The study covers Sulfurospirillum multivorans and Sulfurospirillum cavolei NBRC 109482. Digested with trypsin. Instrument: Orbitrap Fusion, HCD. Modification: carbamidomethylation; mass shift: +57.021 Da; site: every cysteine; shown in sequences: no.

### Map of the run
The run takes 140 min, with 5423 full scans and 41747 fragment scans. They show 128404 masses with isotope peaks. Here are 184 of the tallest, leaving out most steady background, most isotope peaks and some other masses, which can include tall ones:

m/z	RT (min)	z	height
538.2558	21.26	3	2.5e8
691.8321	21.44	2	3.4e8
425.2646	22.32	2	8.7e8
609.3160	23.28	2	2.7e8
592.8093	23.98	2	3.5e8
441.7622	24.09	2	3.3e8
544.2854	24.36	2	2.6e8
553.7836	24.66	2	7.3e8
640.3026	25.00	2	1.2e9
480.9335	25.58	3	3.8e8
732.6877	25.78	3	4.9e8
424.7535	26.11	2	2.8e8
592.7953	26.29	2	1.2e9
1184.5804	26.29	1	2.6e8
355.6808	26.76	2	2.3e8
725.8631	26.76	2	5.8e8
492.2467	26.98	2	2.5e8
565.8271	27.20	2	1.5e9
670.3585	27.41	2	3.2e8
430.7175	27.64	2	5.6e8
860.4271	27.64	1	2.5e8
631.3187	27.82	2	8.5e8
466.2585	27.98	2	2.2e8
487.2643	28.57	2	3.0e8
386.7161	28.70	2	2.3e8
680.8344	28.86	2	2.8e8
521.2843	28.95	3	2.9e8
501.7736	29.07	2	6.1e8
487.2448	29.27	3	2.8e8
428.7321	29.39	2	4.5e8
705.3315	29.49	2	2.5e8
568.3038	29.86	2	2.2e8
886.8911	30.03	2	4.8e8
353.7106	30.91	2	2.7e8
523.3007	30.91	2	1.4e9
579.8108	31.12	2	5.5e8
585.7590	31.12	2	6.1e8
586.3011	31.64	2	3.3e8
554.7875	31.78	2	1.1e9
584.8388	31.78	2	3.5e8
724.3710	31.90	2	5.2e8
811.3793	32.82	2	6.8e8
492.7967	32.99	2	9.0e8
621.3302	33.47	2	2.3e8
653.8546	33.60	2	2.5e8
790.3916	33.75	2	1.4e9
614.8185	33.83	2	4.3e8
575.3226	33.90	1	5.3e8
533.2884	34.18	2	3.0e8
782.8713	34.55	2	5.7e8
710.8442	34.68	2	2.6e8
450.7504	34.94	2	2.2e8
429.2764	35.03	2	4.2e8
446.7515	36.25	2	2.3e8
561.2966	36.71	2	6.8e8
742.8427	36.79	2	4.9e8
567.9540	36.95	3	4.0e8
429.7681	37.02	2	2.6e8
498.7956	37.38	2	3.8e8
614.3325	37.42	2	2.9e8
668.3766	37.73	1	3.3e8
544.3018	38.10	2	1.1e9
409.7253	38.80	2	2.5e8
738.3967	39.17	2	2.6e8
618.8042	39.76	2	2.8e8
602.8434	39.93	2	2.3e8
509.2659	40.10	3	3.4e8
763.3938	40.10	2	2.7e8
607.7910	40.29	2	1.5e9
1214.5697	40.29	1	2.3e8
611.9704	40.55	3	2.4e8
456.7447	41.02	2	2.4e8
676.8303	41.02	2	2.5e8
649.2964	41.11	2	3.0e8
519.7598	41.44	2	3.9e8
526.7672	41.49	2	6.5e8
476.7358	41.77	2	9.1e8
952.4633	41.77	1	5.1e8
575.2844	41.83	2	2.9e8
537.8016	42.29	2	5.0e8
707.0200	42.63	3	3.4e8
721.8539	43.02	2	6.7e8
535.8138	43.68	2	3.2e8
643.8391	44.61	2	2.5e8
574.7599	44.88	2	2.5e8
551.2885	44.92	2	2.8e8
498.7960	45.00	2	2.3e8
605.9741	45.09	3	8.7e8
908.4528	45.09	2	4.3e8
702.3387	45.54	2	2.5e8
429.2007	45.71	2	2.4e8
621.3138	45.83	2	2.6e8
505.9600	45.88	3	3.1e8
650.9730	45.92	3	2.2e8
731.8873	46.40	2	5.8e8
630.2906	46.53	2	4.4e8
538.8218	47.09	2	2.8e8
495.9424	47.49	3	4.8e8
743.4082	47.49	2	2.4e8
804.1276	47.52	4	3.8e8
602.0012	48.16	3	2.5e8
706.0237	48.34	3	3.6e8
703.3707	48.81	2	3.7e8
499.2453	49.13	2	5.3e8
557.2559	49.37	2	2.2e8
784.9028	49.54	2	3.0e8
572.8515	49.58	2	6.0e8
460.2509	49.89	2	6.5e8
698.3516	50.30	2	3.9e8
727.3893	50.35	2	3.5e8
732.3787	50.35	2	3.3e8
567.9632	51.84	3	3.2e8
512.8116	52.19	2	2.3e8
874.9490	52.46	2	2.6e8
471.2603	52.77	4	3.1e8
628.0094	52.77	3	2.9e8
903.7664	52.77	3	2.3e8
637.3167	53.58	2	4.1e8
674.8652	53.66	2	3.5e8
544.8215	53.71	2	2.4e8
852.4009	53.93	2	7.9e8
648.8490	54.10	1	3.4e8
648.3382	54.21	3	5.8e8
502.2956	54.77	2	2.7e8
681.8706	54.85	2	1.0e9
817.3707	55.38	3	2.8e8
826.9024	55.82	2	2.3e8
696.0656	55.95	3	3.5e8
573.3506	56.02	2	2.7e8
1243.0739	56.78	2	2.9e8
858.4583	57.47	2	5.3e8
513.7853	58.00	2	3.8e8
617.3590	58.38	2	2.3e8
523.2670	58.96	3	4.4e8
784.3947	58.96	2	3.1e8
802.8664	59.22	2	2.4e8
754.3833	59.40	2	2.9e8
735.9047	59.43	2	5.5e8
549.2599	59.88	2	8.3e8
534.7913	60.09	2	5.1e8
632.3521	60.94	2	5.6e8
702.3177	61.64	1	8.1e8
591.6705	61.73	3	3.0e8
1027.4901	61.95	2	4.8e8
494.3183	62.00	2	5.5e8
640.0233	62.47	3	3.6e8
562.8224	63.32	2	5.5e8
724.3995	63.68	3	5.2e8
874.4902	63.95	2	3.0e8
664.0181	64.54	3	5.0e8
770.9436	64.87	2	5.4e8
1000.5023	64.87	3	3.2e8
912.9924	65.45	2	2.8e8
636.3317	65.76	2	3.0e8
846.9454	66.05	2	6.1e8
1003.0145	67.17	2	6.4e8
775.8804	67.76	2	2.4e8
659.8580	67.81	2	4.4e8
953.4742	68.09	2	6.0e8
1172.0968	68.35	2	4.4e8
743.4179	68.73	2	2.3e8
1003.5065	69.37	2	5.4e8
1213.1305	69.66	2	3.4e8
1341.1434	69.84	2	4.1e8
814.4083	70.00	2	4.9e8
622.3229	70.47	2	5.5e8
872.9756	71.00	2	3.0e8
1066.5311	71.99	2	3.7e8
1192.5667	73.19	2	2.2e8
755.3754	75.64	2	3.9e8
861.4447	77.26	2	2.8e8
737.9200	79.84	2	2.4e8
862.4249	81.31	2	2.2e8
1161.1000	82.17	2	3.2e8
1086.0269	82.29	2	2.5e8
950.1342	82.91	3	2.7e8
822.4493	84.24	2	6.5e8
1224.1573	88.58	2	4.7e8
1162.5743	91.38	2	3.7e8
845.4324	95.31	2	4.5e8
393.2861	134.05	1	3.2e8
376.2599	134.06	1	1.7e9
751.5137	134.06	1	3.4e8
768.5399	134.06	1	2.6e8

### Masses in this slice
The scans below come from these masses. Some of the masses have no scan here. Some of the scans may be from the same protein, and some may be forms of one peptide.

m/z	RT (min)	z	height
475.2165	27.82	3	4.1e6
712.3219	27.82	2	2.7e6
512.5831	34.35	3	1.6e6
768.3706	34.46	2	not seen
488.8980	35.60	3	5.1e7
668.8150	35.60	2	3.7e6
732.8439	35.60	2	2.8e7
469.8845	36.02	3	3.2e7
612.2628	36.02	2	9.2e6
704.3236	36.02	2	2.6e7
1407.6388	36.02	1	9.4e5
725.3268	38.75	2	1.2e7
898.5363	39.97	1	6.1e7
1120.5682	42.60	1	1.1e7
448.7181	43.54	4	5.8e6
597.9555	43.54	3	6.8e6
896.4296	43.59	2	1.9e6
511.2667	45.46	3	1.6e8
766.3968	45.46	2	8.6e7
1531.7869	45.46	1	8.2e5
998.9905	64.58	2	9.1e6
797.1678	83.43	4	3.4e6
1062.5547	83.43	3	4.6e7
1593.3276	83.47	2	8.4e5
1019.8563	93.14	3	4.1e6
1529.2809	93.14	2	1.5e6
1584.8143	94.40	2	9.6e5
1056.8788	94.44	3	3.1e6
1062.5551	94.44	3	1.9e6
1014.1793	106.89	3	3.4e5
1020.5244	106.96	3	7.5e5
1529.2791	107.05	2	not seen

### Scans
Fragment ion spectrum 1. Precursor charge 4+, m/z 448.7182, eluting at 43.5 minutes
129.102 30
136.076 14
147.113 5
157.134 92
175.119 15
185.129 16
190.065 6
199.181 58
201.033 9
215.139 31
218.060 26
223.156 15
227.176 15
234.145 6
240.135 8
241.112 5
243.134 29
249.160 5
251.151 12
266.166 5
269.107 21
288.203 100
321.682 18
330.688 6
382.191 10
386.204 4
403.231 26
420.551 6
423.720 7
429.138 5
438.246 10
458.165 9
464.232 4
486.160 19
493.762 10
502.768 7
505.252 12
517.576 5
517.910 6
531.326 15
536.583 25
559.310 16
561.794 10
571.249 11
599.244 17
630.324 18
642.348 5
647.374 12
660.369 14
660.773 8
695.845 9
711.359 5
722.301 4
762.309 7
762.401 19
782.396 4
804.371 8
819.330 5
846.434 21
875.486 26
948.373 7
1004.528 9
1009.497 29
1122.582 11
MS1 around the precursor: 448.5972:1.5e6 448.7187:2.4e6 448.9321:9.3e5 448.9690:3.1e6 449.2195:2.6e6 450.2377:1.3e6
Top candidate: ALGCMHIYGEEKDLR (99%)
Assignments:
136.076,Imm-Y
157.134,a2
175.119,y1
185.129,b2
190.065,internal-GC-28
218.060,internal-GC
223.156,internal-HI-28
241.112,internal-MH-28
251.151,internal-HI
266.166,y4(2+)
269.107,internal-MH
288.203,y2
321.682,y5-18(2+)
330.688,y5(2+)
382.191,internal-MHI
386.204,y3-17
403.231,y3
420.551,y10(3+)
423.720,y7(2+)
429.138,internal-CMH
464.232,y11(3+)
486.160,internal-GCMH
505.252,y8(2+)
517.576,y12(3+)
517.910,y12(3+) 13C
531.326,y4
536.583,y13(3+)
561.794,y9(2+)
630.324,y10(2+)
660.369,y5
695.845,y11(2+)
804.371,y13(2+)
846.434,y7
1009.497,y8
1122.582,y9

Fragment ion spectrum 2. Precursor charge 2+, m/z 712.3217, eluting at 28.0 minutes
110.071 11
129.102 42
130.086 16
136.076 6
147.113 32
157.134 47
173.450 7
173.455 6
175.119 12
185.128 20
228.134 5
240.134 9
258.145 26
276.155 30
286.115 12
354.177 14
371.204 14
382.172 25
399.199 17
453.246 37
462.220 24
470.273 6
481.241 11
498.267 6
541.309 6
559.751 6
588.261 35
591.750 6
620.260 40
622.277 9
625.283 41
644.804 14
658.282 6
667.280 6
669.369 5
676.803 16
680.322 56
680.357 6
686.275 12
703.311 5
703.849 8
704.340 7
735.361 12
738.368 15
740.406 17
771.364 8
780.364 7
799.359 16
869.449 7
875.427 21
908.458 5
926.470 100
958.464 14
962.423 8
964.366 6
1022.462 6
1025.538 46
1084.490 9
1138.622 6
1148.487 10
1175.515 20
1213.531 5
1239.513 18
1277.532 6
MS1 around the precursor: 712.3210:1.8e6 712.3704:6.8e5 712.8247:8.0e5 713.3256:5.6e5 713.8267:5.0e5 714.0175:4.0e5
Top candidate: ALGCM[Oxidation]HIYGEEK (99%)
Assignments:
110.071,Imm-H
129.102,y1-18
130.086,y1-17
136.076,Imm-Y
147.113,y1
157.134,a2
185.128,b2
258.145,y2-18
276.155,y2
462.220,y4
559.751,y9-64(2+)
588.261,y10-64(2+)
591.750,y9(2+)
620.260,y10(2+)
622.277,b6-64
625.283,y5
644.804,y11-64(2+)
658.282,a6
676.803,y11(2+)
680.322,precursor-64(2+)
686.275,b6
703.311,precursor-18(2+)
735.361,b7-64
738.368,y6
771.364,a7
799.359,b7
875.427,y7
958.464,y8-64
962.423,b8
1022.462,y8
1084.490,b10-64
1148.487,b10
1175.515,y10-64
1213.531,b11-64
1239.513,y10
1277.532,b11

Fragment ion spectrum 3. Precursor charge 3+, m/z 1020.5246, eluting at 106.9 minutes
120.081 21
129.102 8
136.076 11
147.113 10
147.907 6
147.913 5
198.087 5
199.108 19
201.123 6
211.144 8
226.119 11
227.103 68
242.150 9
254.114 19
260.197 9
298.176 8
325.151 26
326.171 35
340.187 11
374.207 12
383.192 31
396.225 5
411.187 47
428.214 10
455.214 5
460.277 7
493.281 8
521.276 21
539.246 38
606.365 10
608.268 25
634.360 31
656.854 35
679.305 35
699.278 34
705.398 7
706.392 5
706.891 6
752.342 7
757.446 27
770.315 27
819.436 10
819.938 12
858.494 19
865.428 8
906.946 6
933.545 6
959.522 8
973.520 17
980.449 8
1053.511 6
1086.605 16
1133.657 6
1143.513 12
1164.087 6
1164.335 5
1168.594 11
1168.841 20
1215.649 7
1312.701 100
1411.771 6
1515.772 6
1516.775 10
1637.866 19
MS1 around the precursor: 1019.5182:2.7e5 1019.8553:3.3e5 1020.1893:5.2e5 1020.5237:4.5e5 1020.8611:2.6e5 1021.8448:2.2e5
Top candidate: QDALQCAPLYFLPEVPELDTPTVAEIK selected as M+2 (90%)
Assignments:
120.081,Imm-F
129.102,y1-18
136.076,Imm-Y
147.113,y1
199.108,internal-TP
201.123,internal-TV
211.144,internal-PL
227.103,internal-PE
242.150,internal-LQ
260.197,y2
298.176,internal-PTV
326.171,internal-PEV
340.187,internal-LPE
374.207,internal-PLY
411.187,b4-17
428.214,b4
455.214,internal-EVPE
460.277,y4
521.276,internal-PLYF
539.246,b5-17
634.360,internal-PLYFL
656.854,y12(2+)
699.278,b6-17
706.392,y13(2+)
706.891,y13(2+) 13C
757.446,y7
770.315,b7-17
819.436,y15(2+)
819.938,y15(2+) 13C
858.494,y8
973.520,y9
980.449,b9-17
1086.605,y10
1143.513,b10-17
1215.649,y11
1312.701,y12
1411.771,y13
1637.866,y15

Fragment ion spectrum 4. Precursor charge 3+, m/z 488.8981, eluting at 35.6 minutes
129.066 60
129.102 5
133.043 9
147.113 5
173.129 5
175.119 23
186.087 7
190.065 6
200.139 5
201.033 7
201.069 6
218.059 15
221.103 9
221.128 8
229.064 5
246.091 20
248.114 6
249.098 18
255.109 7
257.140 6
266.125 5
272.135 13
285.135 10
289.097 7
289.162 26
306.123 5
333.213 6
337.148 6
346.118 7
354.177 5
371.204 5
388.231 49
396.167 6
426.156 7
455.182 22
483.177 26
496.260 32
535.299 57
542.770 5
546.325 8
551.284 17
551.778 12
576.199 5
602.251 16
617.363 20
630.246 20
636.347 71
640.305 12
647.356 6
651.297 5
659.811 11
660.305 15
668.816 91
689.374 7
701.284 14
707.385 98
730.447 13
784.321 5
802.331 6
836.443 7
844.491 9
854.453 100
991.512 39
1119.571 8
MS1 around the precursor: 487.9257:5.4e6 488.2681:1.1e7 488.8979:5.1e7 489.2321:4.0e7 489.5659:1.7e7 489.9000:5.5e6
Top candidate: GAGCQHFATFVNR (99%)
Assignments:
129.066,b2
133.043,Imm-C(cam)
175.119,y1
186.087,b3
190.065,internal-GC-28
218.059,internal-GC
257.140,internal-HF-28
266.125,internal-QH
272.135,y2-17
285.135,internal-HF
289.097,internal-CQ
289.162,y2
306.123,b6(2+)
346.118,b4
371.204,y3-17
388.231,y3
426.156,internal-CQH
483.177,internal-GCQH
496.260,y8(2+)
535.299,y4
551.284,y9-18(2+)
551.778,y9-17(2+)
636.347,y5
640.305,y10(2+)
659.811,y11-18(2+)
660.305,y11-17(2+)
668.816,y11(2+)
689.374,y6-18
707.385,y6
836.443,y7-18
854.453,y7
991.512,y8
1119.571,y9

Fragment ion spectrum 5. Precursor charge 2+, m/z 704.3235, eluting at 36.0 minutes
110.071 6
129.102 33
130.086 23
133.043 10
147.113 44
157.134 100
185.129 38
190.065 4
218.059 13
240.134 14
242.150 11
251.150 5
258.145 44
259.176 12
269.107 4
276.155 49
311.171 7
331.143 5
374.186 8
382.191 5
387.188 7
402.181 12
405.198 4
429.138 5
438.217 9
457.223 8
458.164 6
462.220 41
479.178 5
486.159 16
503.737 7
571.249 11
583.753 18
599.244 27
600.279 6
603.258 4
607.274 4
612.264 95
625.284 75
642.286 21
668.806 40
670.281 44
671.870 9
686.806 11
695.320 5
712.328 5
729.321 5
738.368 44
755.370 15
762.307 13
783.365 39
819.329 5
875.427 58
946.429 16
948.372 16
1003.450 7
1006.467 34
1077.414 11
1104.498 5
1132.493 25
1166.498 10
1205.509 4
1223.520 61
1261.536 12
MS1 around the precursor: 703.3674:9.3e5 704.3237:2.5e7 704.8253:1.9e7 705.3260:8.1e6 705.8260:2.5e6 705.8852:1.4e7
Compared with scan 2, the neutral mass is about 16.00 Da lighter. Shared peaks include scan 2's b2, y1, y2, y4, y5, y6 and y7. Moved by the same mass: scan 2's b6 to 670.281, b7 to 783.365, b8 to 946.429, b10 to 1132.493, b11 to 1261.536.
Top candidate: ALGCMHIYGEEK (99%)
Assignments:
110.071,Imm-H
129.102,y1-18
130.086,y1-17
133.043,Imm-C(cam)
147.113,y1
157.134,a2
185.129,b2
190.065,internal-GC-28
218.059,internal-GC
242.150,b3
251.150,internal-HI
258.145,y2-18
269.107,internal-MH
276.155,y2
331.143,internal-LGC
374.186,a4
382.191,internal-MHI
387.188,y3-18
402.181,b4
405.198,y3
429.138,internal-CMH
438.217,y7(2+)
462.220,y4
479.178,internal-YGEE
486.159,internal-GCMH
503.737,y8(2+)
583.753,y9(2+)
603.258,y10-18(2+)
607.274,y5-18
612.264,y10(2+)
625.284,y5
642.286,a6
668.806,y11(2+)
670.281,b6
695.320,precursor-18(2+)
738.368,y6
755.370,a7
783.365,b7
875.427,y7
946.429,b8
1003.450,b9
1006.467,y8
1104.498,a10
1132.493,b10
1166.498,y9
1205.509,y10-18
1223.520,y10
1261.536,b11

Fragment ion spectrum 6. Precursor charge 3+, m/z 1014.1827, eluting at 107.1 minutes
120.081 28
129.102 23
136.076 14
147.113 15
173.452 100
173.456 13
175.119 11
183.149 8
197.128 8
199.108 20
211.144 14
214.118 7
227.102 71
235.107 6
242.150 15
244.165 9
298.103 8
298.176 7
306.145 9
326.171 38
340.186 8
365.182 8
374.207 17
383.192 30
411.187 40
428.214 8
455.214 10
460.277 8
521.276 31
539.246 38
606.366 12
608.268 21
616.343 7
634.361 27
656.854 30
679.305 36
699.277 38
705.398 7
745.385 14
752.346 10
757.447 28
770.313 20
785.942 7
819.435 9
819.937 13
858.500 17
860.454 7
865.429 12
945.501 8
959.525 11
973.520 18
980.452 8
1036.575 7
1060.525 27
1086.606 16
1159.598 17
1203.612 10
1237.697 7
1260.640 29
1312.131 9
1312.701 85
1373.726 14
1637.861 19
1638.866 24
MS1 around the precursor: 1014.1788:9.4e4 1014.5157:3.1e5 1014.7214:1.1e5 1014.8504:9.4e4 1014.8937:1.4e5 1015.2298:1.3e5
Top candidate: [Gln->pyro-Glu]-QDALQCAPLYFLPEVPELDTPTVAEIK (99%)
Assignments:
120.081,Imm-F
129.102,y1-18
136.076,Imm-Y
147.113,y1
298.103,b3
298.176,internal-PTV
326.171,internal-PEV
340.186,internal-LPE
374.207,internal-PLY
383.192,a4
411.187,b4
428.214,internal-DALQ
455.214,internal-EVPE
460.277,y4
521.276,internal-PLYF
539.246,b5
634.361,internal-PLYFL
656.854,y12(2+)
699.277,b6
757.447,y7
770.313,b7
819.435,y15(2+)
819.937,y15(2+) 13C
858.500,y8
973.520,y9
980.452,b9
1086.606,y10
1312.701,y12
1637.861,y15
1638.866,y15 13C

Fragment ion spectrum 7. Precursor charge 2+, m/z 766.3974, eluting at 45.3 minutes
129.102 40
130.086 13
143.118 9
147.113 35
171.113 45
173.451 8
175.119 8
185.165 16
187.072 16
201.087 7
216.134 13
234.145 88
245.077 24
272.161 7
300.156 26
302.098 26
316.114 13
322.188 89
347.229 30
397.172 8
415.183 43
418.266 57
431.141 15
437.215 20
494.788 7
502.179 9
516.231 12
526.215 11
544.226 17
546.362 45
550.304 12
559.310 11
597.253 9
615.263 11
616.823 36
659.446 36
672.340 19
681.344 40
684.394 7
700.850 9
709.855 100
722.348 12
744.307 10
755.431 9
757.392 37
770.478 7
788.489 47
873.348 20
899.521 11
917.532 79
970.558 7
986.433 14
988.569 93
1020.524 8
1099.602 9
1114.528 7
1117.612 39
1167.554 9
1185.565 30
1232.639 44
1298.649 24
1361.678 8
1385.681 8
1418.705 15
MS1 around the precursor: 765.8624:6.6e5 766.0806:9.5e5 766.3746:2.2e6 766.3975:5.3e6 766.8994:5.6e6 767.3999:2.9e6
Top candidate: LGEDEAEELKALSK (99%)
Assignments:
129.102,y1-18
130.086,y1-17
143.118,a2
147.113,y1
171.113,b2
187.072,internal-GE
201.087,internal-EA
216.134,y2-18
234.145,y2
245.077,internal-ED
272.161,a3
300.156,b3
302.098,internal-GED
316.114,internal-DEA
347.229,y3
397.172,b4-18
415.183,b4
418.266,y4
431.141,internal-GEDE
494.788,y9(2+)
516.231,a5
526.215,b5-18
544.226,b5
546.362,y5
550.304,y10-18(2+)
559.310,y10(2+)
597.253,b6-18
615.263,b6
616.823,y11(2+)
659.446,y6
672.340,y12-18(2+)
681.344,y12(2+)
700.850,y13-18(2+)
709.855,y13(2+)
744.307,b7
757.392,precursor-18(2+)
770.478,y7-18
788.489,y7
873.348,b8
899.521,y8-18
917.532,y8
970.558,y9-18
986.433,b9
988.569,y9
1099.602,y10-18
1114.528,b10
1117.612,y10
1167.554,b11-18
1185.565,b11
1232.639,y11
1298.649,b12
1361.678,y12
1385.681,b13
1418.705,y13

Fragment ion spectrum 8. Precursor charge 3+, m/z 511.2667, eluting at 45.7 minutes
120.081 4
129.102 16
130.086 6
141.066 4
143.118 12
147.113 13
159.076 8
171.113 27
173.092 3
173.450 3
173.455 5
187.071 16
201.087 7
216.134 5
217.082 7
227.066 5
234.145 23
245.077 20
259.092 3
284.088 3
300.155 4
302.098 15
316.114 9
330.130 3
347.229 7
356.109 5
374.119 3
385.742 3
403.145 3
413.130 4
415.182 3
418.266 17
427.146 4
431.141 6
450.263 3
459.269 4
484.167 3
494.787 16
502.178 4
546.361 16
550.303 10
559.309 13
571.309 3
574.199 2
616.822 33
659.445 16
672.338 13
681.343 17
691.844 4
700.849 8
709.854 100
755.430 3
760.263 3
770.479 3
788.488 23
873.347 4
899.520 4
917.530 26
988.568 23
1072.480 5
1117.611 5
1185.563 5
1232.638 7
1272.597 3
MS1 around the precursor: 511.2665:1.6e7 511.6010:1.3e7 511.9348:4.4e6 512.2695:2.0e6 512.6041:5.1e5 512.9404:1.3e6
Same neutral mass as scan 7, at another charge and at about the same time. The peaks in common include scan 7's y9, y9(2+), y10, y10(2+), y11, y11(2+), y12(2+) and y13(2+).
Top candidate: LGEDEAEELKALSK (99%)
Assignments:
129.102,y1-18
130.086,y1-17
143.118,a2
147.113,y1
159.076,internal-GE-28
171.113,b2
173.092,internal-EA-28
187.071,internal-GE
201.087,internal-EA
216.134,y2-18
217.082,internal-ED-28
227.066,internal-ED-18
234.145,y2
245.077,internal-ED
259.092,internal-EE
284.088,internal-GED-18
300.155,b3
302.098,internal-GED
316.114,internal-DEA
330.130,internal-EAE
347.229,y3
356.109,internal-EDE-18
374.119,internal-EDE
385.742,y7-18(2+)
415.182,b4
418.266,y4
431.141,internal-GEDE
450.263,y8-18(2+)
459.269,y8(2+)
494.787,y9(2+)
546.361,y5
550.303,y10-18(2+)
559.309,y10(2+)
616.822,y11(2+)
659.445,y6
672.338,y12-18(2+)
681.343,y12(2+)
700.849,y13-18(2+)
709.854,y13(2+)
770.479,y7-18
788.488,y7
873.347,b8
899.520,y8-18
917.530,y8
988.568,y9
1117.611,y10
1185.563,b11
1232.638,y11

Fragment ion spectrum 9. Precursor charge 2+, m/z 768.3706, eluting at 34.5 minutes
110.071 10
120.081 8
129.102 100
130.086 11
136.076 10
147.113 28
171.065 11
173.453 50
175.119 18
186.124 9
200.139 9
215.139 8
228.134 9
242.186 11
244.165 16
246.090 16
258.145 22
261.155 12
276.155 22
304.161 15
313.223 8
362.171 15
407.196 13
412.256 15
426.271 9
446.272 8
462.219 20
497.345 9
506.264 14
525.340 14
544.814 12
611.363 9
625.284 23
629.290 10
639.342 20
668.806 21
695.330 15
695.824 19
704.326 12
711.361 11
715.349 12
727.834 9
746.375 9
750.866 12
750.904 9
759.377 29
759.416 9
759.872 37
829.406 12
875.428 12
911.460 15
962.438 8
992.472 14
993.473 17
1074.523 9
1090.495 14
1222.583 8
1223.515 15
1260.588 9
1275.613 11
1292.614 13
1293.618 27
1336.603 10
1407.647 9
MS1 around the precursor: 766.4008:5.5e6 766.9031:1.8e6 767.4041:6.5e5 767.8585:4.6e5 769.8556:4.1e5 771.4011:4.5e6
Compared with scan 5, this peptide measures about 128.09 Da heavier. Shared peaks include that scan's y1, y2, y4, y5, y7, y10 and y11(2+). Moved by the same mass: scan 5's b2 to 313.223 (b3 here), b7 to 911.460 (b8 here), b8 to 1074.523 (b9 here), b10 to 1260.588 (b11 here).
Top candidate: KALGCMHIYGEEK (99%)
Assignments:
110.071,Imm-H
129.102,y1-18
130.086,y1-17
136.076,Imm-Y
147.113,y1
200.139,b2
258.145,y2-18
276.155,y2
313.223,b3
462.219,y4
625.284,y5
668.806,y11(2+)
704.326,y12(2+)
875.428,y7
911.460,b8
1074.523,b9
1223.515,y10
1260.588,b11
1336.603,y11
1407.647,y12

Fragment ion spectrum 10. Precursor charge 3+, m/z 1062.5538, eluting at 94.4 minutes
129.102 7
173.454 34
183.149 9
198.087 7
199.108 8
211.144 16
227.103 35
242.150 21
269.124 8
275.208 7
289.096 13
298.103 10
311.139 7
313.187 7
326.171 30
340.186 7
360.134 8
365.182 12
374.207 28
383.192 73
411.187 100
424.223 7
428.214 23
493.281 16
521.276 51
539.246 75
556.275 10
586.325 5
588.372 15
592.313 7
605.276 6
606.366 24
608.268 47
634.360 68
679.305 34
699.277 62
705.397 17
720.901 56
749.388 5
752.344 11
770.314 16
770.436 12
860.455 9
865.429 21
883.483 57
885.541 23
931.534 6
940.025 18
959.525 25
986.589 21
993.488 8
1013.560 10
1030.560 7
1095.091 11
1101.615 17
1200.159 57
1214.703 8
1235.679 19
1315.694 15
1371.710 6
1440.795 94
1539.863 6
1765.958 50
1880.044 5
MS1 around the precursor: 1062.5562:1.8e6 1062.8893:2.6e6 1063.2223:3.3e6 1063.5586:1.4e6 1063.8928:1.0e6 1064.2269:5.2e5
Top candidate: QDALQCAPLYFLPEVPELDTPTVAEIKK (99%)
Assignments:
129.102,y1-18
183.149,internal-PL-28
199.108,internal-TP
211.144,internal-PL
227.103,internal-PE
242.150,internal-LQ
275.208,y2
289.096,internal-QC
298.103,b3-17
311.139,internal-YF
313.187,internal-ALQ
326.171,internal-PEV
340.186,internal-LPE
360.134,internal-QCA
374.207,internal-PLY
411.187,b4-17
424.223,internal-LYF
428.214,b4
521.276,internal-PLYF
539.246,b5-17
556.275,b5
588.372,y5
634.360,internal-PLYFL
699.277,b6-17
720.901,y13(2+)
770.314,b7-17
770.436,y14(2+)
883.483,y16(2+)
885.541,y8
940.025,y17(2+)
986.589,y9
1013.560,y18(2+)
1095.091,y19(2+)
1101.615,y10
1200.159,y21(2+)
1214.703,y11
1235.679,y22(2+)
1315.694,y23(2+)
1440.795,y13
1539.863,y14
1765.958,y16

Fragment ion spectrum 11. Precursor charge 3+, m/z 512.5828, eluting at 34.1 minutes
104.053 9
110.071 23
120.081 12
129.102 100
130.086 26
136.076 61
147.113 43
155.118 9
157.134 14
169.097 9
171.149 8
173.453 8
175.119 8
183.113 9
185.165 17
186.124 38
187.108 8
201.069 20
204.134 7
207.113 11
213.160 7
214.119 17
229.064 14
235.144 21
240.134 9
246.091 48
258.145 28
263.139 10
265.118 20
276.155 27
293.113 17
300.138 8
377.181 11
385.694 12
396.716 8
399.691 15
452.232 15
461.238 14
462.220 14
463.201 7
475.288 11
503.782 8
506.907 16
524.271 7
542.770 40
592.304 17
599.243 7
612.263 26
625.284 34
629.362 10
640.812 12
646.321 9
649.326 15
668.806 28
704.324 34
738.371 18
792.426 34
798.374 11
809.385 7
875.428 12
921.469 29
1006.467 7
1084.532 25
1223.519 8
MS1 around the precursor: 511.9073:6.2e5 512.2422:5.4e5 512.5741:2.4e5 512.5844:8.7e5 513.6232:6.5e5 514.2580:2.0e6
Same neutral mass as scan 9, in a different charge state and at about the same time. Shared peaks include that scan's y1, y2, y4, y5, y7, y10, y11(2+) and y12(2+).
Top candidate: KALGCMHIYGEEK (99%)
Assignments:
104.053,Imm-M
110.071,Imm-H
129.102,y1-18
130.086,y1-17
136.076,Imm-Y
147.113,y1
183.113,b2-17
258.145,y2-18
276.155,y2
399.691,b7(2+)
462.220,y4
506.907,precursor-17(3+)
612.263,y10(2+)
625.284,y5
668.806,y11(2+)
704.324,y12(2+)
738.371,y6
798.374,b7
875.428,y7
1006.467,y8
1223.519,y10

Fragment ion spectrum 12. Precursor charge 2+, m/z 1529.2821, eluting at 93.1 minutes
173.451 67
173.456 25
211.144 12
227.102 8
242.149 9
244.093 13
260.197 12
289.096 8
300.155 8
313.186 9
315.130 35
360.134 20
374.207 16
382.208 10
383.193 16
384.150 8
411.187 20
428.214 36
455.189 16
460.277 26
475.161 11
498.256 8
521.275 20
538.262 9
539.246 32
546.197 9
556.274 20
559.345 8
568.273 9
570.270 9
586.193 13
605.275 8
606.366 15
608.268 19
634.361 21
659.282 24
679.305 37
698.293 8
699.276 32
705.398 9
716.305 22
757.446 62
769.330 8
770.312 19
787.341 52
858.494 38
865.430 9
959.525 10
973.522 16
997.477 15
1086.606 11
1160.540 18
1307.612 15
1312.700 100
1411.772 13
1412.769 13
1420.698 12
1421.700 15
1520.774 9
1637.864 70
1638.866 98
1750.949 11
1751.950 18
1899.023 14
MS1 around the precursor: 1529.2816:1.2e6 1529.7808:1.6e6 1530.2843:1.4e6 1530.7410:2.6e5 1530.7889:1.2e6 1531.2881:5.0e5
Relative to scan 6, the neutral mass is about 17.02 Da heavier. Recurring here: that scan's y4, y7, y8, y9, y10, y12 and y15. Moved by the same mass: that scan's b3 to 315.130, b4 to 428.214, b5 to 556.274, b6 to 716.305, b7 to 787.341.
Top candidate: QDALQCAPLYFLPEVPELDTPTVAEIK (99%)
Assignments:
211.144,internal-PL
227.102,internal-PE
242.149,internal-LQ
244.093,b2
260.197,y2
289.096,internal-QC
300.155,internal-DAL
313.186,internal-ALQ
315.130,b3
360.134,internal-QCA
374.207,internal-PLY
411.187,b4-17
428.214,b4
460.277,y4
498.256,internal-PTVAE
521.275,internal-PLYF
538.262,b5-18
539.246,b5-17
556.274,b5
559.345,y5
634.361,internal-PLYFL
698.293,b6-18
699.276,b6-17
716.305,b6
757.446,y7
769.330,b7-18
770.312,b7-17
787.341,b7
858.494,y8
973.522,y9
997.477,b9
1086.606,y10
1160.540,b10
1307.612,b11
1312.700,y12
1411.772,y13
1412.769,y13 13C
1420.698,b12
1421.700,b12 13C
1520.774,precursor-17(2+)
1637.864,y15
1638.866,y15 13C
1750.949,y16
1751.950,y16 13C

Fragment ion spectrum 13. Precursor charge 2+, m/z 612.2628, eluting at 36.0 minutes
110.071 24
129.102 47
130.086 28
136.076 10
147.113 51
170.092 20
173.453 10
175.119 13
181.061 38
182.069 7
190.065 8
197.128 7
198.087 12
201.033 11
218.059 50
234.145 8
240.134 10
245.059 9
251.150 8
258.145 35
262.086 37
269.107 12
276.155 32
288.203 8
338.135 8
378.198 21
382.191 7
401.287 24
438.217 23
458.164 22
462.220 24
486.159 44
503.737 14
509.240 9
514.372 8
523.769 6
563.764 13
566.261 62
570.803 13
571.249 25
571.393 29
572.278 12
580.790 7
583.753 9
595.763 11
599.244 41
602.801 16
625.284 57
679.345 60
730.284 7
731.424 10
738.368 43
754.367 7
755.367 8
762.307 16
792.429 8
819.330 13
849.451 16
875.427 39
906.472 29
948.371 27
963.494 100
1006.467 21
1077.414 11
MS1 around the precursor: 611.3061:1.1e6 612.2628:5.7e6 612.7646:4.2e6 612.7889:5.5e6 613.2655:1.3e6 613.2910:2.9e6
Compared with scan 5, the neutral mass is about 184.12 Da lighter. The two peak together, so the shorter may have broken off the longer in the ion source. Shared peaks include scan 5's y4, y5, y6, y7, y7(2+), y8, y8(2+) and y9(2+). Shifted by that mass: scan 5's b4 to 218.059 (b2 here), b6 to 486.159 (b4 here), b7 to 599.244 (b5 here), b8 to 762.307 (b6 here), b9 to 819.330 (b7 here).
Top candidate: GCMHIYGEEK (99%)
Assignments:
110.071,Imm-H
129.102,y1-18
130.086,y1-17
136.076,Imm-Y
147.113,y1
190.065,a2
218.059,b2
251.150,internal-HI
258.145,y2-18
269.107,internal-MH
276.155,y2
382.191,internal-MHI
438.217,y7(2+)
458.164,a4
462.220,y4
486.159,b4
503.737,y8(2+)
571.249,a5
583.753,y9(2+)
599.244,b5
625.284,y5
738.368,y6
762.307,b6
819.330,b7
875.427,y7
948.371,b8
1006.467,y8
1077.414,b9

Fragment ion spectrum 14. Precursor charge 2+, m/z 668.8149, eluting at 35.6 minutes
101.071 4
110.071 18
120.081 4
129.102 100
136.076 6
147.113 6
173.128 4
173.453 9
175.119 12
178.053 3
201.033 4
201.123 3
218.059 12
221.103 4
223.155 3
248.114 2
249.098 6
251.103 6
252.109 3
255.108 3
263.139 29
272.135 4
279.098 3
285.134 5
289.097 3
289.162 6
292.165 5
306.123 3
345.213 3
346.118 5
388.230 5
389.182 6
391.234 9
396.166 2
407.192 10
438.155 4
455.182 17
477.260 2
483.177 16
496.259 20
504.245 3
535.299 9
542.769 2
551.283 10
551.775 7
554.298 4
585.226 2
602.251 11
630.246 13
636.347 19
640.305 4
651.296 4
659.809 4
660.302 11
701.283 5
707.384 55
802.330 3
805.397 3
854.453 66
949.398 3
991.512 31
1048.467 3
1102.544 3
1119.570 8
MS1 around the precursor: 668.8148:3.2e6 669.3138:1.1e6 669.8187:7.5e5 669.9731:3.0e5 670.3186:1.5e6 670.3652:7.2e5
Relative to scan 4, the neutral mass is about 128.06 Da lighter. The two peak together, so the shorter may have broken off the longer in the ion source. Recurring here: scan 4's y4, y5, y6, y7, y8, y8(2+), y9 and y10(2+). Moved by the same mass: that scan's b4 to 218.059 (b2 here).
Top candidate: GCQHFATFVNR (99%)
Assignments:
101.071,Imm-Q
110.071,Imm-H
120.081,Imm-F
175.119,y1
218.059,b2
272.135,y2-17
285.134,internal-HF
289.097,internal-CQ
289.162,y2
346.118,b3
388.230,y3
455.182,a4
483.177,b4
496.259,y8(2+)
535.299,y4
551.283,y9-18(2+)
551.775,y9-17(2+)
602.251,a5
630.246,b5
636.347,y5
640.305,y10(2+)
659.809,precursor-18(2+)
660.302,precursor-17(2+)
701.283,b6
707.384,y6
802.330,b7
854.453,y7
949.398,b8
991.512,y8
1048.467,b9
1102.544,y9-17
1119.570,y9

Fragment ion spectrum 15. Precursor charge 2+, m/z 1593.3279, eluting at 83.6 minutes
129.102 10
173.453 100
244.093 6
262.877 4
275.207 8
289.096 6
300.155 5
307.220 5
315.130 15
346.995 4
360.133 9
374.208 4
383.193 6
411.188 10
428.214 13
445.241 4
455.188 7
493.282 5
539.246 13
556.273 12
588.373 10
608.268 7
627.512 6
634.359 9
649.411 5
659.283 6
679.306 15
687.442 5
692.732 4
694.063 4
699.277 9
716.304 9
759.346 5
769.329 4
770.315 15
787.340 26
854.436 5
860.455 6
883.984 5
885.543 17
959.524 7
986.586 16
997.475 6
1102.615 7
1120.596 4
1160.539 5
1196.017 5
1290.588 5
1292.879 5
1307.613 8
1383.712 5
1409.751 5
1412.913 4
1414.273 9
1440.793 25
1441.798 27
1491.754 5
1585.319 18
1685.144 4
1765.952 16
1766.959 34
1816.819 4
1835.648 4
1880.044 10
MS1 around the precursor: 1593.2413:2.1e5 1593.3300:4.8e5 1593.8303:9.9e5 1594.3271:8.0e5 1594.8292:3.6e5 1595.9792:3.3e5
Same neutral mass as scan 10, in a different charge state, but 11 min earlier. Recurring here: scan 10's b4, b5, y2, y5, y8, y9, y13 and y16.
Top candidate: QDALQCAPLYFLPEVPELDTPTVAEIKK (99%)
Assignments:
129.102,y1-18
244.093,b2
275.207,y2
300.155,internal-DAL
315.130,b3
360.133,internal-QCA
374.208,internal-PLY
411.188,b4-17
428.214,b4
445.241,internal-APLY
539.246,b5-17
556.273,b5
588.373,y5
634.359,internal-PLYFL
687.442,y6
699.277,b6-17
716.304,b6
759.346,a7
769.329,b7-18
770.315,b7-17
787.340,b7
885.543,y8
986.586,y9
997.475,b9
1160.539,b10
1290.588,b11-17
1307.613,b11
1440.793,y13
1441.798,y13 13C
1765.952,y16

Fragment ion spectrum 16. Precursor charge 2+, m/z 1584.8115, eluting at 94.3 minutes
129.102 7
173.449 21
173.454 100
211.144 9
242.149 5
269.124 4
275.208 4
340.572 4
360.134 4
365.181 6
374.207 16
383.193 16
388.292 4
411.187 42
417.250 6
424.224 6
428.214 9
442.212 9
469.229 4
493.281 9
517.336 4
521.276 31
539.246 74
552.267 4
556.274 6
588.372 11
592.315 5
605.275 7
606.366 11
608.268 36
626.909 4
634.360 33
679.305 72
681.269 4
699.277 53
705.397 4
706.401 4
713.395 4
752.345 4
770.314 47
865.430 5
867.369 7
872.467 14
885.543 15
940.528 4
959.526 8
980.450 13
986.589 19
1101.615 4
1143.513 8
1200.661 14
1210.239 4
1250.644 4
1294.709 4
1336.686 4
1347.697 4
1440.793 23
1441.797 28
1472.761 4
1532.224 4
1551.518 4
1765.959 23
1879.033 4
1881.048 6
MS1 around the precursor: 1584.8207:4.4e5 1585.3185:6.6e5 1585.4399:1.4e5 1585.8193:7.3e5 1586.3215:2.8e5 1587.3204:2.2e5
Compared with scan 10, this peptide measures about 17.03 Da lighter. Recurring here: scan 10's y2, y5, y8, y9, y10, y13 and y16. Shifted by that mass: scan 10's b4 to 411.187, b5 to 539.246.
Top candidate: [Gln->pyro-Glu]-QDALQCAPLYFLPEVPELDTPTVAEIKK (99%)
Assignments:
129.102,y1-18
275.208,y2
360.134,internal-QCA
374.207,internal-PLY
383.193,a4
388.292,y3
411.187,b4
424.224,internal-LYF
428.214,internal-DALQ
442.212,internal-CAPL
517.336,y4
521.276,internal-PLYF
539.246,b5
552.267,internal-PEVPE
588.372,y5
634.360,internal-PLYFL
681.269,b6-18
699.277,b6
770.314,b7
867.369,b8
885.543,y8
980.450,b9
986.589,y9
1101.615,y10
1143.513,b10
1440.793,y13
1441.797,y13 13C
1765.959,y16
1879.033,y17

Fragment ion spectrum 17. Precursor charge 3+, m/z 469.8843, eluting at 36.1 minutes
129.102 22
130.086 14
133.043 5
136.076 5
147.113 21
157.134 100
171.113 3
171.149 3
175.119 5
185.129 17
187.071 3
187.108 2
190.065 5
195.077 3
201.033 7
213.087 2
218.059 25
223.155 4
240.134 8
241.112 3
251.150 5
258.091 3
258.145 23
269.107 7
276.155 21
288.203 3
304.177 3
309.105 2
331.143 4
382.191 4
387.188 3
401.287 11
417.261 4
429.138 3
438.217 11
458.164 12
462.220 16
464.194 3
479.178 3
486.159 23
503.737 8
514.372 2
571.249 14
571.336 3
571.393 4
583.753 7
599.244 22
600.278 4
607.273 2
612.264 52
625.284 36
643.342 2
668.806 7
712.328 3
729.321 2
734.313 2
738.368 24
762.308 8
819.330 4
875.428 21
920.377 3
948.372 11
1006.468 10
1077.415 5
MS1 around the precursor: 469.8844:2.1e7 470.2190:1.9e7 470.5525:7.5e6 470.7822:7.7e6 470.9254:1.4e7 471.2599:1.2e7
The same neutral mass as scan 5, in a different charge state and at about the same time. Shared peaks include scan 5's y6, y7, y7(2+), y8, y8(2+), y9(2+), y10(2+) and y11(2+).
Top candidate: ALGCMHIYGEEK (99%)
Assignments:
129.102,y1-18
130.086,y1-17
133.043,Imm-C(cam)
136.076,Imm-Y
147.113,y1
157.134,a2
171.113,internal-LG
185.129,b2
187.071,internal-GE
190.065,internal-GC-28
218.059,internal-GC
223.155,internal-HI-28
241.112,internal-MH-28
251.150,internal-HI
258.145,y2-18
269.107,internal-MH
276.155,y2
331.143,internal-LGC
382.191,internal-MHI
387.188,y3-18
429.138,internal-CMH
438.217,y7(2+)
462.220,y4
479.178,internal-YGEE
486.159,internal-GCMH
503.737,y8(2+)
583.753,y9(2+)
607.273,y5-18
612.264,y10(2+)
625.284,y5
668.806,y11(2+)
738.368,y6
875.428,y7
1006.468,y8

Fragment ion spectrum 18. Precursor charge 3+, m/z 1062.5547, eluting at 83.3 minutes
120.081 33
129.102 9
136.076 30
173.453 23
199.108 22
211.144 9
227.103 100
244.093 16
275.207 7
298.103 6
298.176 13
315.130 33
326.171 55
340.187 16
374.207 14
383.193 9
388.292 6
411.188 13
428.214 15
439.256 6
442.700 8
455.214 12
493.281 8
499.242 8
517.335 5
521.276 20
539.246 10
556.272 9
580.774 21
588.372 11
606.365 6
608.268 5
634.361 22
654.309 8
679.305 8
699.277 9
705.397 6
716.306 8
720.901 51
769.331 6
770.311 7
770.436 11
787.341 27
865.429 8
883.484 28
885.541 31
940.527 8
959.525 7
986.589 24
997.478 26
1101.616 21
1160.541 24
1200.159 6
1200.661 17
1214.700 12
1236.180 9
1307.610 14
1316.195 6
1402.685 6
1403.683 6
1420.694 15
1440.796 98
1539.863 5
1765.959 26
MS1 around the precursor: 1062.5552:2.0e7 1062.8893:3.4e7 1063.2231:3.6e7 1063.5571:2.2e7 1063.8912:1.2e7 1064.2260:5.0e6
The same neutral mass as scan 15, at another charge and at about the same time. The peaks in common include scan 15's b10, b11, y2, y5, y8, y9, y13 and y16.
Top candidate: QDALQCAPLYFLPEVPELDTPTVAEIKK (99%)
Assignments:
120.081,Imm-F
129.102,y1-18
136.076,Imm-Y
199.108,internal-TP
211.144,internal-PL
227.103,internal-PE
244.093,b2
275.207,y2
298.103,b3-17
298.176,internal-PTV
315.130,b3
326.171,internal-PEV
340.187,internal-LPE
374.207,internal-PLY
388.292,y3
411.188,b4-17
428.214,b4
439.256,internal-LPEV
455.214,internal-EVPE
517.335,y4
521.276,internal-PLYF
539.246,b5-17
556.272,b5
588.372,y5
634.361,internal-PLYFL
699.277,b6-17
716.306,b6
720.901,y13(2+)
769.331,b7-18
770.311,b7-17
770.436,y14(2+)
787.341,b7
883.484,y16(2+)
885.541,y8
986.589,y9
997.478,b9
1101.616,y10
1160.541,b10
1200.159,y21(2+)
1200.661,y21(2+) 13C
1214.700,y11
1307.610,b11
1402.685,b12-18
1403.683,b12-18 13C
1420.694,b12
1440.796,y13
1539.863,y14
1765.959,y16

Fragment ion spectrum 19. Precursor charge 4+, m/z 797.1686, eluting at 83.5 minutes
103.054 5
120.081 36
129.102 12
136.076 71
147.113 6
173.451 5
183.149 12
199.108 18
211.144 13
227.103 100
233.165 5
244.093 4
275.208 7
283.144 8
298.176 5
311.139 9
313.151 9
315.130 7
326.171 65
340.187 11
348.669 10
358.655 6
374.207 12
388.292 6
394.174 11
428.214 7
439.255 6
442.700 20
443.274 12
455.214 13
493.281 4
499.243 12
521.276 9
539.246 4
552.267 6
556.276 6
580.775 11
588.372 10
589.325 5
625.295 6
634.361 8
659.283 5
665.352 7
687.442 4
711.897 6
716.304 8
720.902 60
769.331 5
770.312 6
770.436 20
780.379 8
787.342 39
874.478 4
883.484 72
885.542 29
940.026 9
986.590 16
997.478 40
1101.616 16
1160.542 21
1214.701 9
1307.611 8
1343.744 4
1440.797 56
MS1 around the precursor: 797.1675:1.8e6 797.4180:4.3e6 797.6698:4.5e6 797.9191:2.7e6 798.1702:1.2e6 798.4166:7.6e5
Same neutral mass as scan 18, at another charge and at about the same time. The peaks in common include scan 18's y8, y9, y10, y11, y13, y13(2+), y14(2+) and y16(2+).
Top candidate: QDALQCAPLYFLPEVPELDTPTVAEIKK (99%)
Assignments:
120.081,Imm-F
129.102,y1-18
136.076,Imm-Y
147.113,y1
183.149,internal-PL-28
199.108,internal-TP
211.144,internal-PL
227.103,internal-PE
244.093,b2
275.208,y2
283.144,internal-YF-28
298.176,internal-PTV
311.139,internal-YF
315.130,b3
326.171,internal-PEV
340.187,internal-LPE
374.207,internal-PLY
388.292,y3
428.214,b4
439.255,internal-LPEV
443.274,y8(2+)
455.214,internal-EVPE
521.276,internal-PLYF
539.246,b5-17
552.267,internal-PEVPE
556.276,b5
588.372,y5
589.325,y16(3+)
634.361,internal-PLYFL
665.352,internal-PEVPEL
687.442,y6
711.897,y13-18(2+)
716.304,b6
720.902,y13(2+)
769.331,b7-18
770.312,b7-17
770.436,y14(2+)
787.342,b7
874.478,y16-18(2+)
883.484,y16(2+)
885.542,y8
940.026,y17(2+)
986.590,y9
997.478,b9
1101.616,y10
1160.542,b10
1214.701,y11
1307.611,b11
1343.744,y12
1440.797,y13

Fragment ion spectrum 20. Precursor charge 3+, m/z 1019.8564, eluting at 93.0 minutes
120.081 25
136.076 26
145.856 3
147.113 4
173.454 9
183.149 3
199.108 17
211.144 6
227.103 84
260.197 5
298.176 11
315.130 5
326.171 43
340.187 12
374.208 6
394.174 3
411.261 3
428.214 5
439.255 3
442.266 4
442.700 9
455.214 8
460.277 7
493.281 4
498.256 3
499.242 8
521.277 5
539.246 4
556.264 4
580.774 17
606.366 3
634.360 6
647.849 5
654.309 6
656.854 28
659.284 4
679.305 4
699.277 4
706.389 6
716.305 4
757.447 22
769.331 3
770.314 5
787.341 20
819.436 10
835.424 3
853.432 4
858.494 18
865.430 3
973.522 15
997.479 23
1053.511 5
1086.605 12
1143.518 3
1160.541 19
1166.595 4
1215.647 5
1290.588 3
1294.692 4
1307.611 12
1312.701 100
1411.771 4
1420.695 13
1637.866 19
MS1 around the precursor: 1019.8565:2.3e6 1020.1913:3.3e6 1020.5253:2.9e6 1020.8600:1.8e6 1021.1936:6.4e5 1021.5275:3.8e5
The same neutral mass as scan 12, in a different charge state and at about the same time. Shared peaks include scan 12's y4, y7, y8, y9, y10, y12, y13 and y15.
Top candidate: QDALQCAPLYFLPEVPELDTPTVAEIK (99%)
Assignments:
120.081,Imm-F
136.076,Imm-Y
147.113,y1
183.149,internal-PL-28
199.108,internal-TP
211.144,internal-PL
227.103,internal-PE
260.197,y2
298.176,internal-PTV
315.130,b3
326.171,internal-PEV
340.187,internal-LPE
374.208,internal-PLY
428.214,b4
439.255,internal-LPEV
442.266,y4-18
455.214,internal-EVPE
460.277,y4
498.256,internal-PTVAE
521.277,internal-PLYF
539.246,b5-17
556.264,internal-PELDT
634.360,internal-PLYFL
647.849,y12-18(2+)
656.854,y12(2+)
699.277,b6-17
706.389,y13(2+)
716.305,b6
757.447,y7
769.331,b7-18
770.314,b7-17
787.341,b7
819.436,y15(2+)
858.494,y8
973.522,y9
997.479,b9
1086.605,y10
1143.518,b10-17
1160.541,b10
1215.647,y11
1290.588,b11-17
1294.692,y12-18
1307.611,b11
1312.701,y12
1411.771,y13
1420.695,b12
1637.866,y15

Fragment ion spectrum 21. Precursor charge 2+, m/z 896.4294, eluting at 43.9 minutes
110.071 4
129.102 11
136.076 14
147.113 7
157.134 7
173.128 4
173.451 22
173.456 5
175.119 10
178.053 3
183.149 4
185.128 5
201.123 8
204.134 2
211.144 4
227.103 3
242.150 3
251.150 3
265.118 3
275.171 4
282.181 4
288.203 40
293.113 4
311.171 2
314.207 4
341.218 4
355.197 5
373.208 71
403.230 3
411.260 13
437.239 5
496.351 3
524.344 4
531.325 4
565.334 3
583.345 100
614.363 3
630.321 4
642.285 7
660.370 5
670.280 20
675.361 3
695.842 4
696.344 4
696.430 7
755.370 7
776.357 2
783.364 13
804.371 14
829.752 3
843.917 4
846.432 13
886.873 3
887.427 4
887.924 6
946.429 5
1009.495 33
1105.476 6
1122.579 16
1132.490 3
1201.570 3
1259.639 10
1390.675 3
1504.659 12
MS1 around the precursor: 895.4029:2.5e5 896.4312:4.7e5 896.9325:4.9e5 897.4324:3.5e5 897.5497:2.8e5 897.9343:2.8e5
The same neutral mass as scan 1, at another charge and at about the same time. Shared peaks include that scan's y4, y5, y7, y8, y9, y10(2+), y11(2+) and y13(2+).
Top candidate: ALGCMHIYGEEKDLR (99%)
Assignments:
110.071,Imm-H
136.076,Imm-Y
157.134,a2
175.119,y1
185.128,b2
242.150,b3
251.150,internal-HI
288.203,y2
403.230,y3
531.325,y4
630.321,y10(2+)
642.285,a6
660.370,y5
670.280,b6
695.842,y11(2+)
696.344,y11(2+) 13C
755.370,a7
783.364,b7
804.371,y13(2+)
846.432,y7
887.427,precursor-18(2+)
887.924,precursor-17(2+)
946.429,b8
1009.495,y8
1122.579,y9
1132.490,b10
1259.639,y10
1390.675,y11
1504.659,b13

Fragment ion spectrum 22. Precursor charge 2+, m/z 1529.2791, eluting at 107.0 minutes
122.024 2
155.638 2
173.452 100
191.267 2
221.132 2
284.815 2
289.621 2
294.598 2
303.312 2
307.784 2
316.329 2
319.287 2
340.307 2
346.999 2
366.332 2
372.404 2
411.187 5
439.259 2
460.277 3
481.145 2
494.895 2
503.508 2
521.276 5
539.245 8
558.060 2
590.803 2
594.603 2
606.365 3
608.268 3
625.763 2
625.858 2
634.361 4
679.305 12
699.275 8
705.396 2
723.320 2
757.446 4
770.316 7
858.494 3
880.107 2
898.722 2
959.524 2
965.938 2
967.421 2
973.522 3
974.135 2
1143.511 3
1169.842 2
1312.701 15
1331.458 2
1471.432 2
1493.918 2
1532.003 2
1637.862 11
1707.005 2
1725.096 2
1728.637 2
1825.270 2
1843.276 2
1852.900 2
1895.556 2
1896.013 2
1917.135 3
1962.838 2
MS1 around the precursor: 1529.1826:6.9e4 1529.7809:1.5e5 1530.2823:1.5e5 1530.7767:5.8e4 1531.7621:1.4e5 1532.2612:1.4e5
The same neutral mass as scan 20, at another charge, but 14 min later. The peaks in common include that scan's y4, y7, y8, y9, y12 and y15.
Top candidate: QDALQCAPLYFLPEVPELDTPTVAEIK (60%) / something else (40%)
Assignments:
411.187,b4-17
439.259,internal-LPEV
460.277,y4
521.276,internal-PLYF
539.245,b5-17
634.361,internal-PLYFL
699.275,b6-17
757.446,y7
770.316,b7-17
858.494,y8
973.522,y9
1143.511,b10-17
1312.701,y12
1637.862,y15

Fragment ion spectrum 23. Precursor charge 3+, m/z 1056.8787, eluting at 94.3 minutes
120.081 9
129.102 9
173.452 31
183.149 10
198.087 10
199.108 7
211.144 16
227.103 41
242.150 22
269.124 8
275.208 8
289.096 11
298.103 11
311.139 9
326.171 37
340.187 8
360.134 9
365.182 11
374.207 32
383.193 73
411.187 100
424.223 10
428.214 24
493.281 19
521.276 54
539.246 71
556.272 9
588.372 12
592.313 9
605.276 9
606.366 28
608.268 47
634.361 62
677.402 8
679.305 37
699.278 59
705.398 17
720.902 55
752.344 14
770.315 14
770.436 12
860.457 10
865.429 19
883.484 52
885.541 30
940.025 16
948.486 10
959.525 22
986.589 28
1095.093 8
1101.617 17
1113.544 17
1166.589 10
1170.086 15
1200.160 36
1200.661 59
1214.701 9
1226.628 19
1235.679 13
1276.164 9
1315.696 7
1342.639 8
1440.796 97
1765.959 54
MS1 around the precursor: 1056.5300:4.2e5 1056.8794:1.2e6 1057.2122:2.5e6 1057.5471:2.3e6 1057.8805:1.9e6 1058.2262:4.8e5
The same neutral mass as scan 16, at another charge and at about the same time. Shared peaks include that scan's b7, y2, y5, y8, y9, y10, y13 and y16.
Top candidate: [Gln->pyro-Glu]-QDALQCAPLYFLPEVPELDTPTVAEIKK (99%)
Assignments:
120.081,Imm-F
129.102,y1-18
183.149,internal-PL-28
199.108,internal-TP
211.144,internal-PL
227.103,internal-PE
242.150,internal-LQ
275.208,y2
289.096,internal-QC
298.103,b3
311.139,internal-YF
326.171,internal-PEV
340.187,internal-LPE
360.134,internal-QCA
374.207,internal-PLY
383.193,a4
411.187,b4
424.223,internal-LYF
428.214,internal-DALQ
521.276,internal-PLYF
539.246,b5
588.372,y5
634.361,internal-PLYFL
699.278,b6
720.902,y13(2+)
770.315,b7
770.436,y14(2+)
883.484,y16(2+)
885.541,y8
940.025,y17(2+)
986.589,y9
1095.093,y19(2+)
1101.617,y10
1200.160,y21(2+)
1200.661,y21(2+) 13C
1214.701,y11
1235.679,y22(2+)
1315.696,y23(2+)
1440.796,y13
1765.959,y16

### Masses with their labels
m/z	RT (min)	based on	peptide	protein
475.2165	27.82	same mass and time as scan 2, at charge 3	ALGCM[Oxidation]HIYGEEK	pta
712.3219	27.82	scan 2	ALGCM[Oxidation]HIYGEEK	pta
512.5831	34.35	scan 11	KALGCMHIYGEEK	pta
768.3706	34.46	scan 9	KALGCMHIYGEEK	pta
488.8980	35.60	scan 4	GAGCQHFATFVNR	pta
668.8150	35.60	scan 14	GCQHFATFVNR	pta
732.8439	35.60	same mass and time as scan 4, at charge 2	GAGCQHFATFVNR	pta
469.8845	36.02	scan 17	ALGCMHIYGEEK	pta
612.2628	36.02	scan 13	GCMHIYGEEK	pta
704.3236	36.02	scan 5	ALGCMHIYGEEK	pta
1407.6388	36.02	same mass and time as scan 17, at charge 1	ALGCMHIYGEEK	pta
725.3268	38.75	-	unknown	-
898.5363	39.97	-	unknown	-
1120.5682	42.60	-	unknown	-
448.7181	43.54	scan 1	ALGCMHIYGEEKDLR	pta
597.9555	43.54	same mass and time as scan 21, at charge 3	ALGCMHIYGEEKDLR	pta
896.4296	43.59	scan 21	ALGCMHIYGEEKDLR	pta
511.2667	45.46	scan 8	LGEDEAEELKALSK	pta
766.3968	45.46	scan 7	LGEDEAEELKALSK	pta
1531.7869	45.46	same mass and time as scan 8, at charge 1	LGEDEAEELKALSK	pta
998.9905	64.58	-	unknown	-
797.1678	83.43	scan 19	QDALQCAPLYFLPEVPELDTPTVAEIKK	pta
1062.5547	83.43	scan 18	QDALQCAPLYFLPEVPELDTPTVAEIKK	pta
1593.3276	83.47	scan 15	QDALQCAPLYFLPEVPELDTPTVAEIKK	pta
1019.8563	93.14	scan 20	QDALQCAPLYFLPEVPELDTPTVAEIK	pta
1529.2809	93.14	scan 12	QDALQCAPLYFLPEVPELDTPTVAEIK	pta
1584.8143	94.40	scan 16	[Gln->pyro-Glu]-QDALQCAPLYFLPEVPELDTPTVAEIKK	pta
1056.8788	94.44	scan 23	[Gln->pyro-Glu]-QDALQCAPLYFLPEVPELDTPTVAEIKK	pta
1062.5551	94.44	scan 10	QDALQCAPLYFLPEVPELDTPTVAEIKK	pta
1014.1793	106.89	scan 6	[Gln->pyro-Glu]-QDALQCAPLYFLPEVPELDTPTVAEIK	pta
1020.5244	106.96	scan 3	QDALQCAPLYFLPEVPELDTPTVAEIK selected as M+2	pta
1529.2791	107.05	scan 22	QDALQCAPLYFLPEVPELDTPTVAEIK (uncertain)	pta, if the peptide is right

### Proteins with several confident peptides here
- Scans 1, 2, 3, 4, 5, 6, 7, 8, 9, 10, 11, 12, 13, 14, 15, 16, 17, 18, 19, 20, 21 and 23: 9 peptides of Phosphate acetyltransferase (pta, A0AA86DY27). These scans cover residues 163-232 of its 702 residues. Scan 22 may belong here too.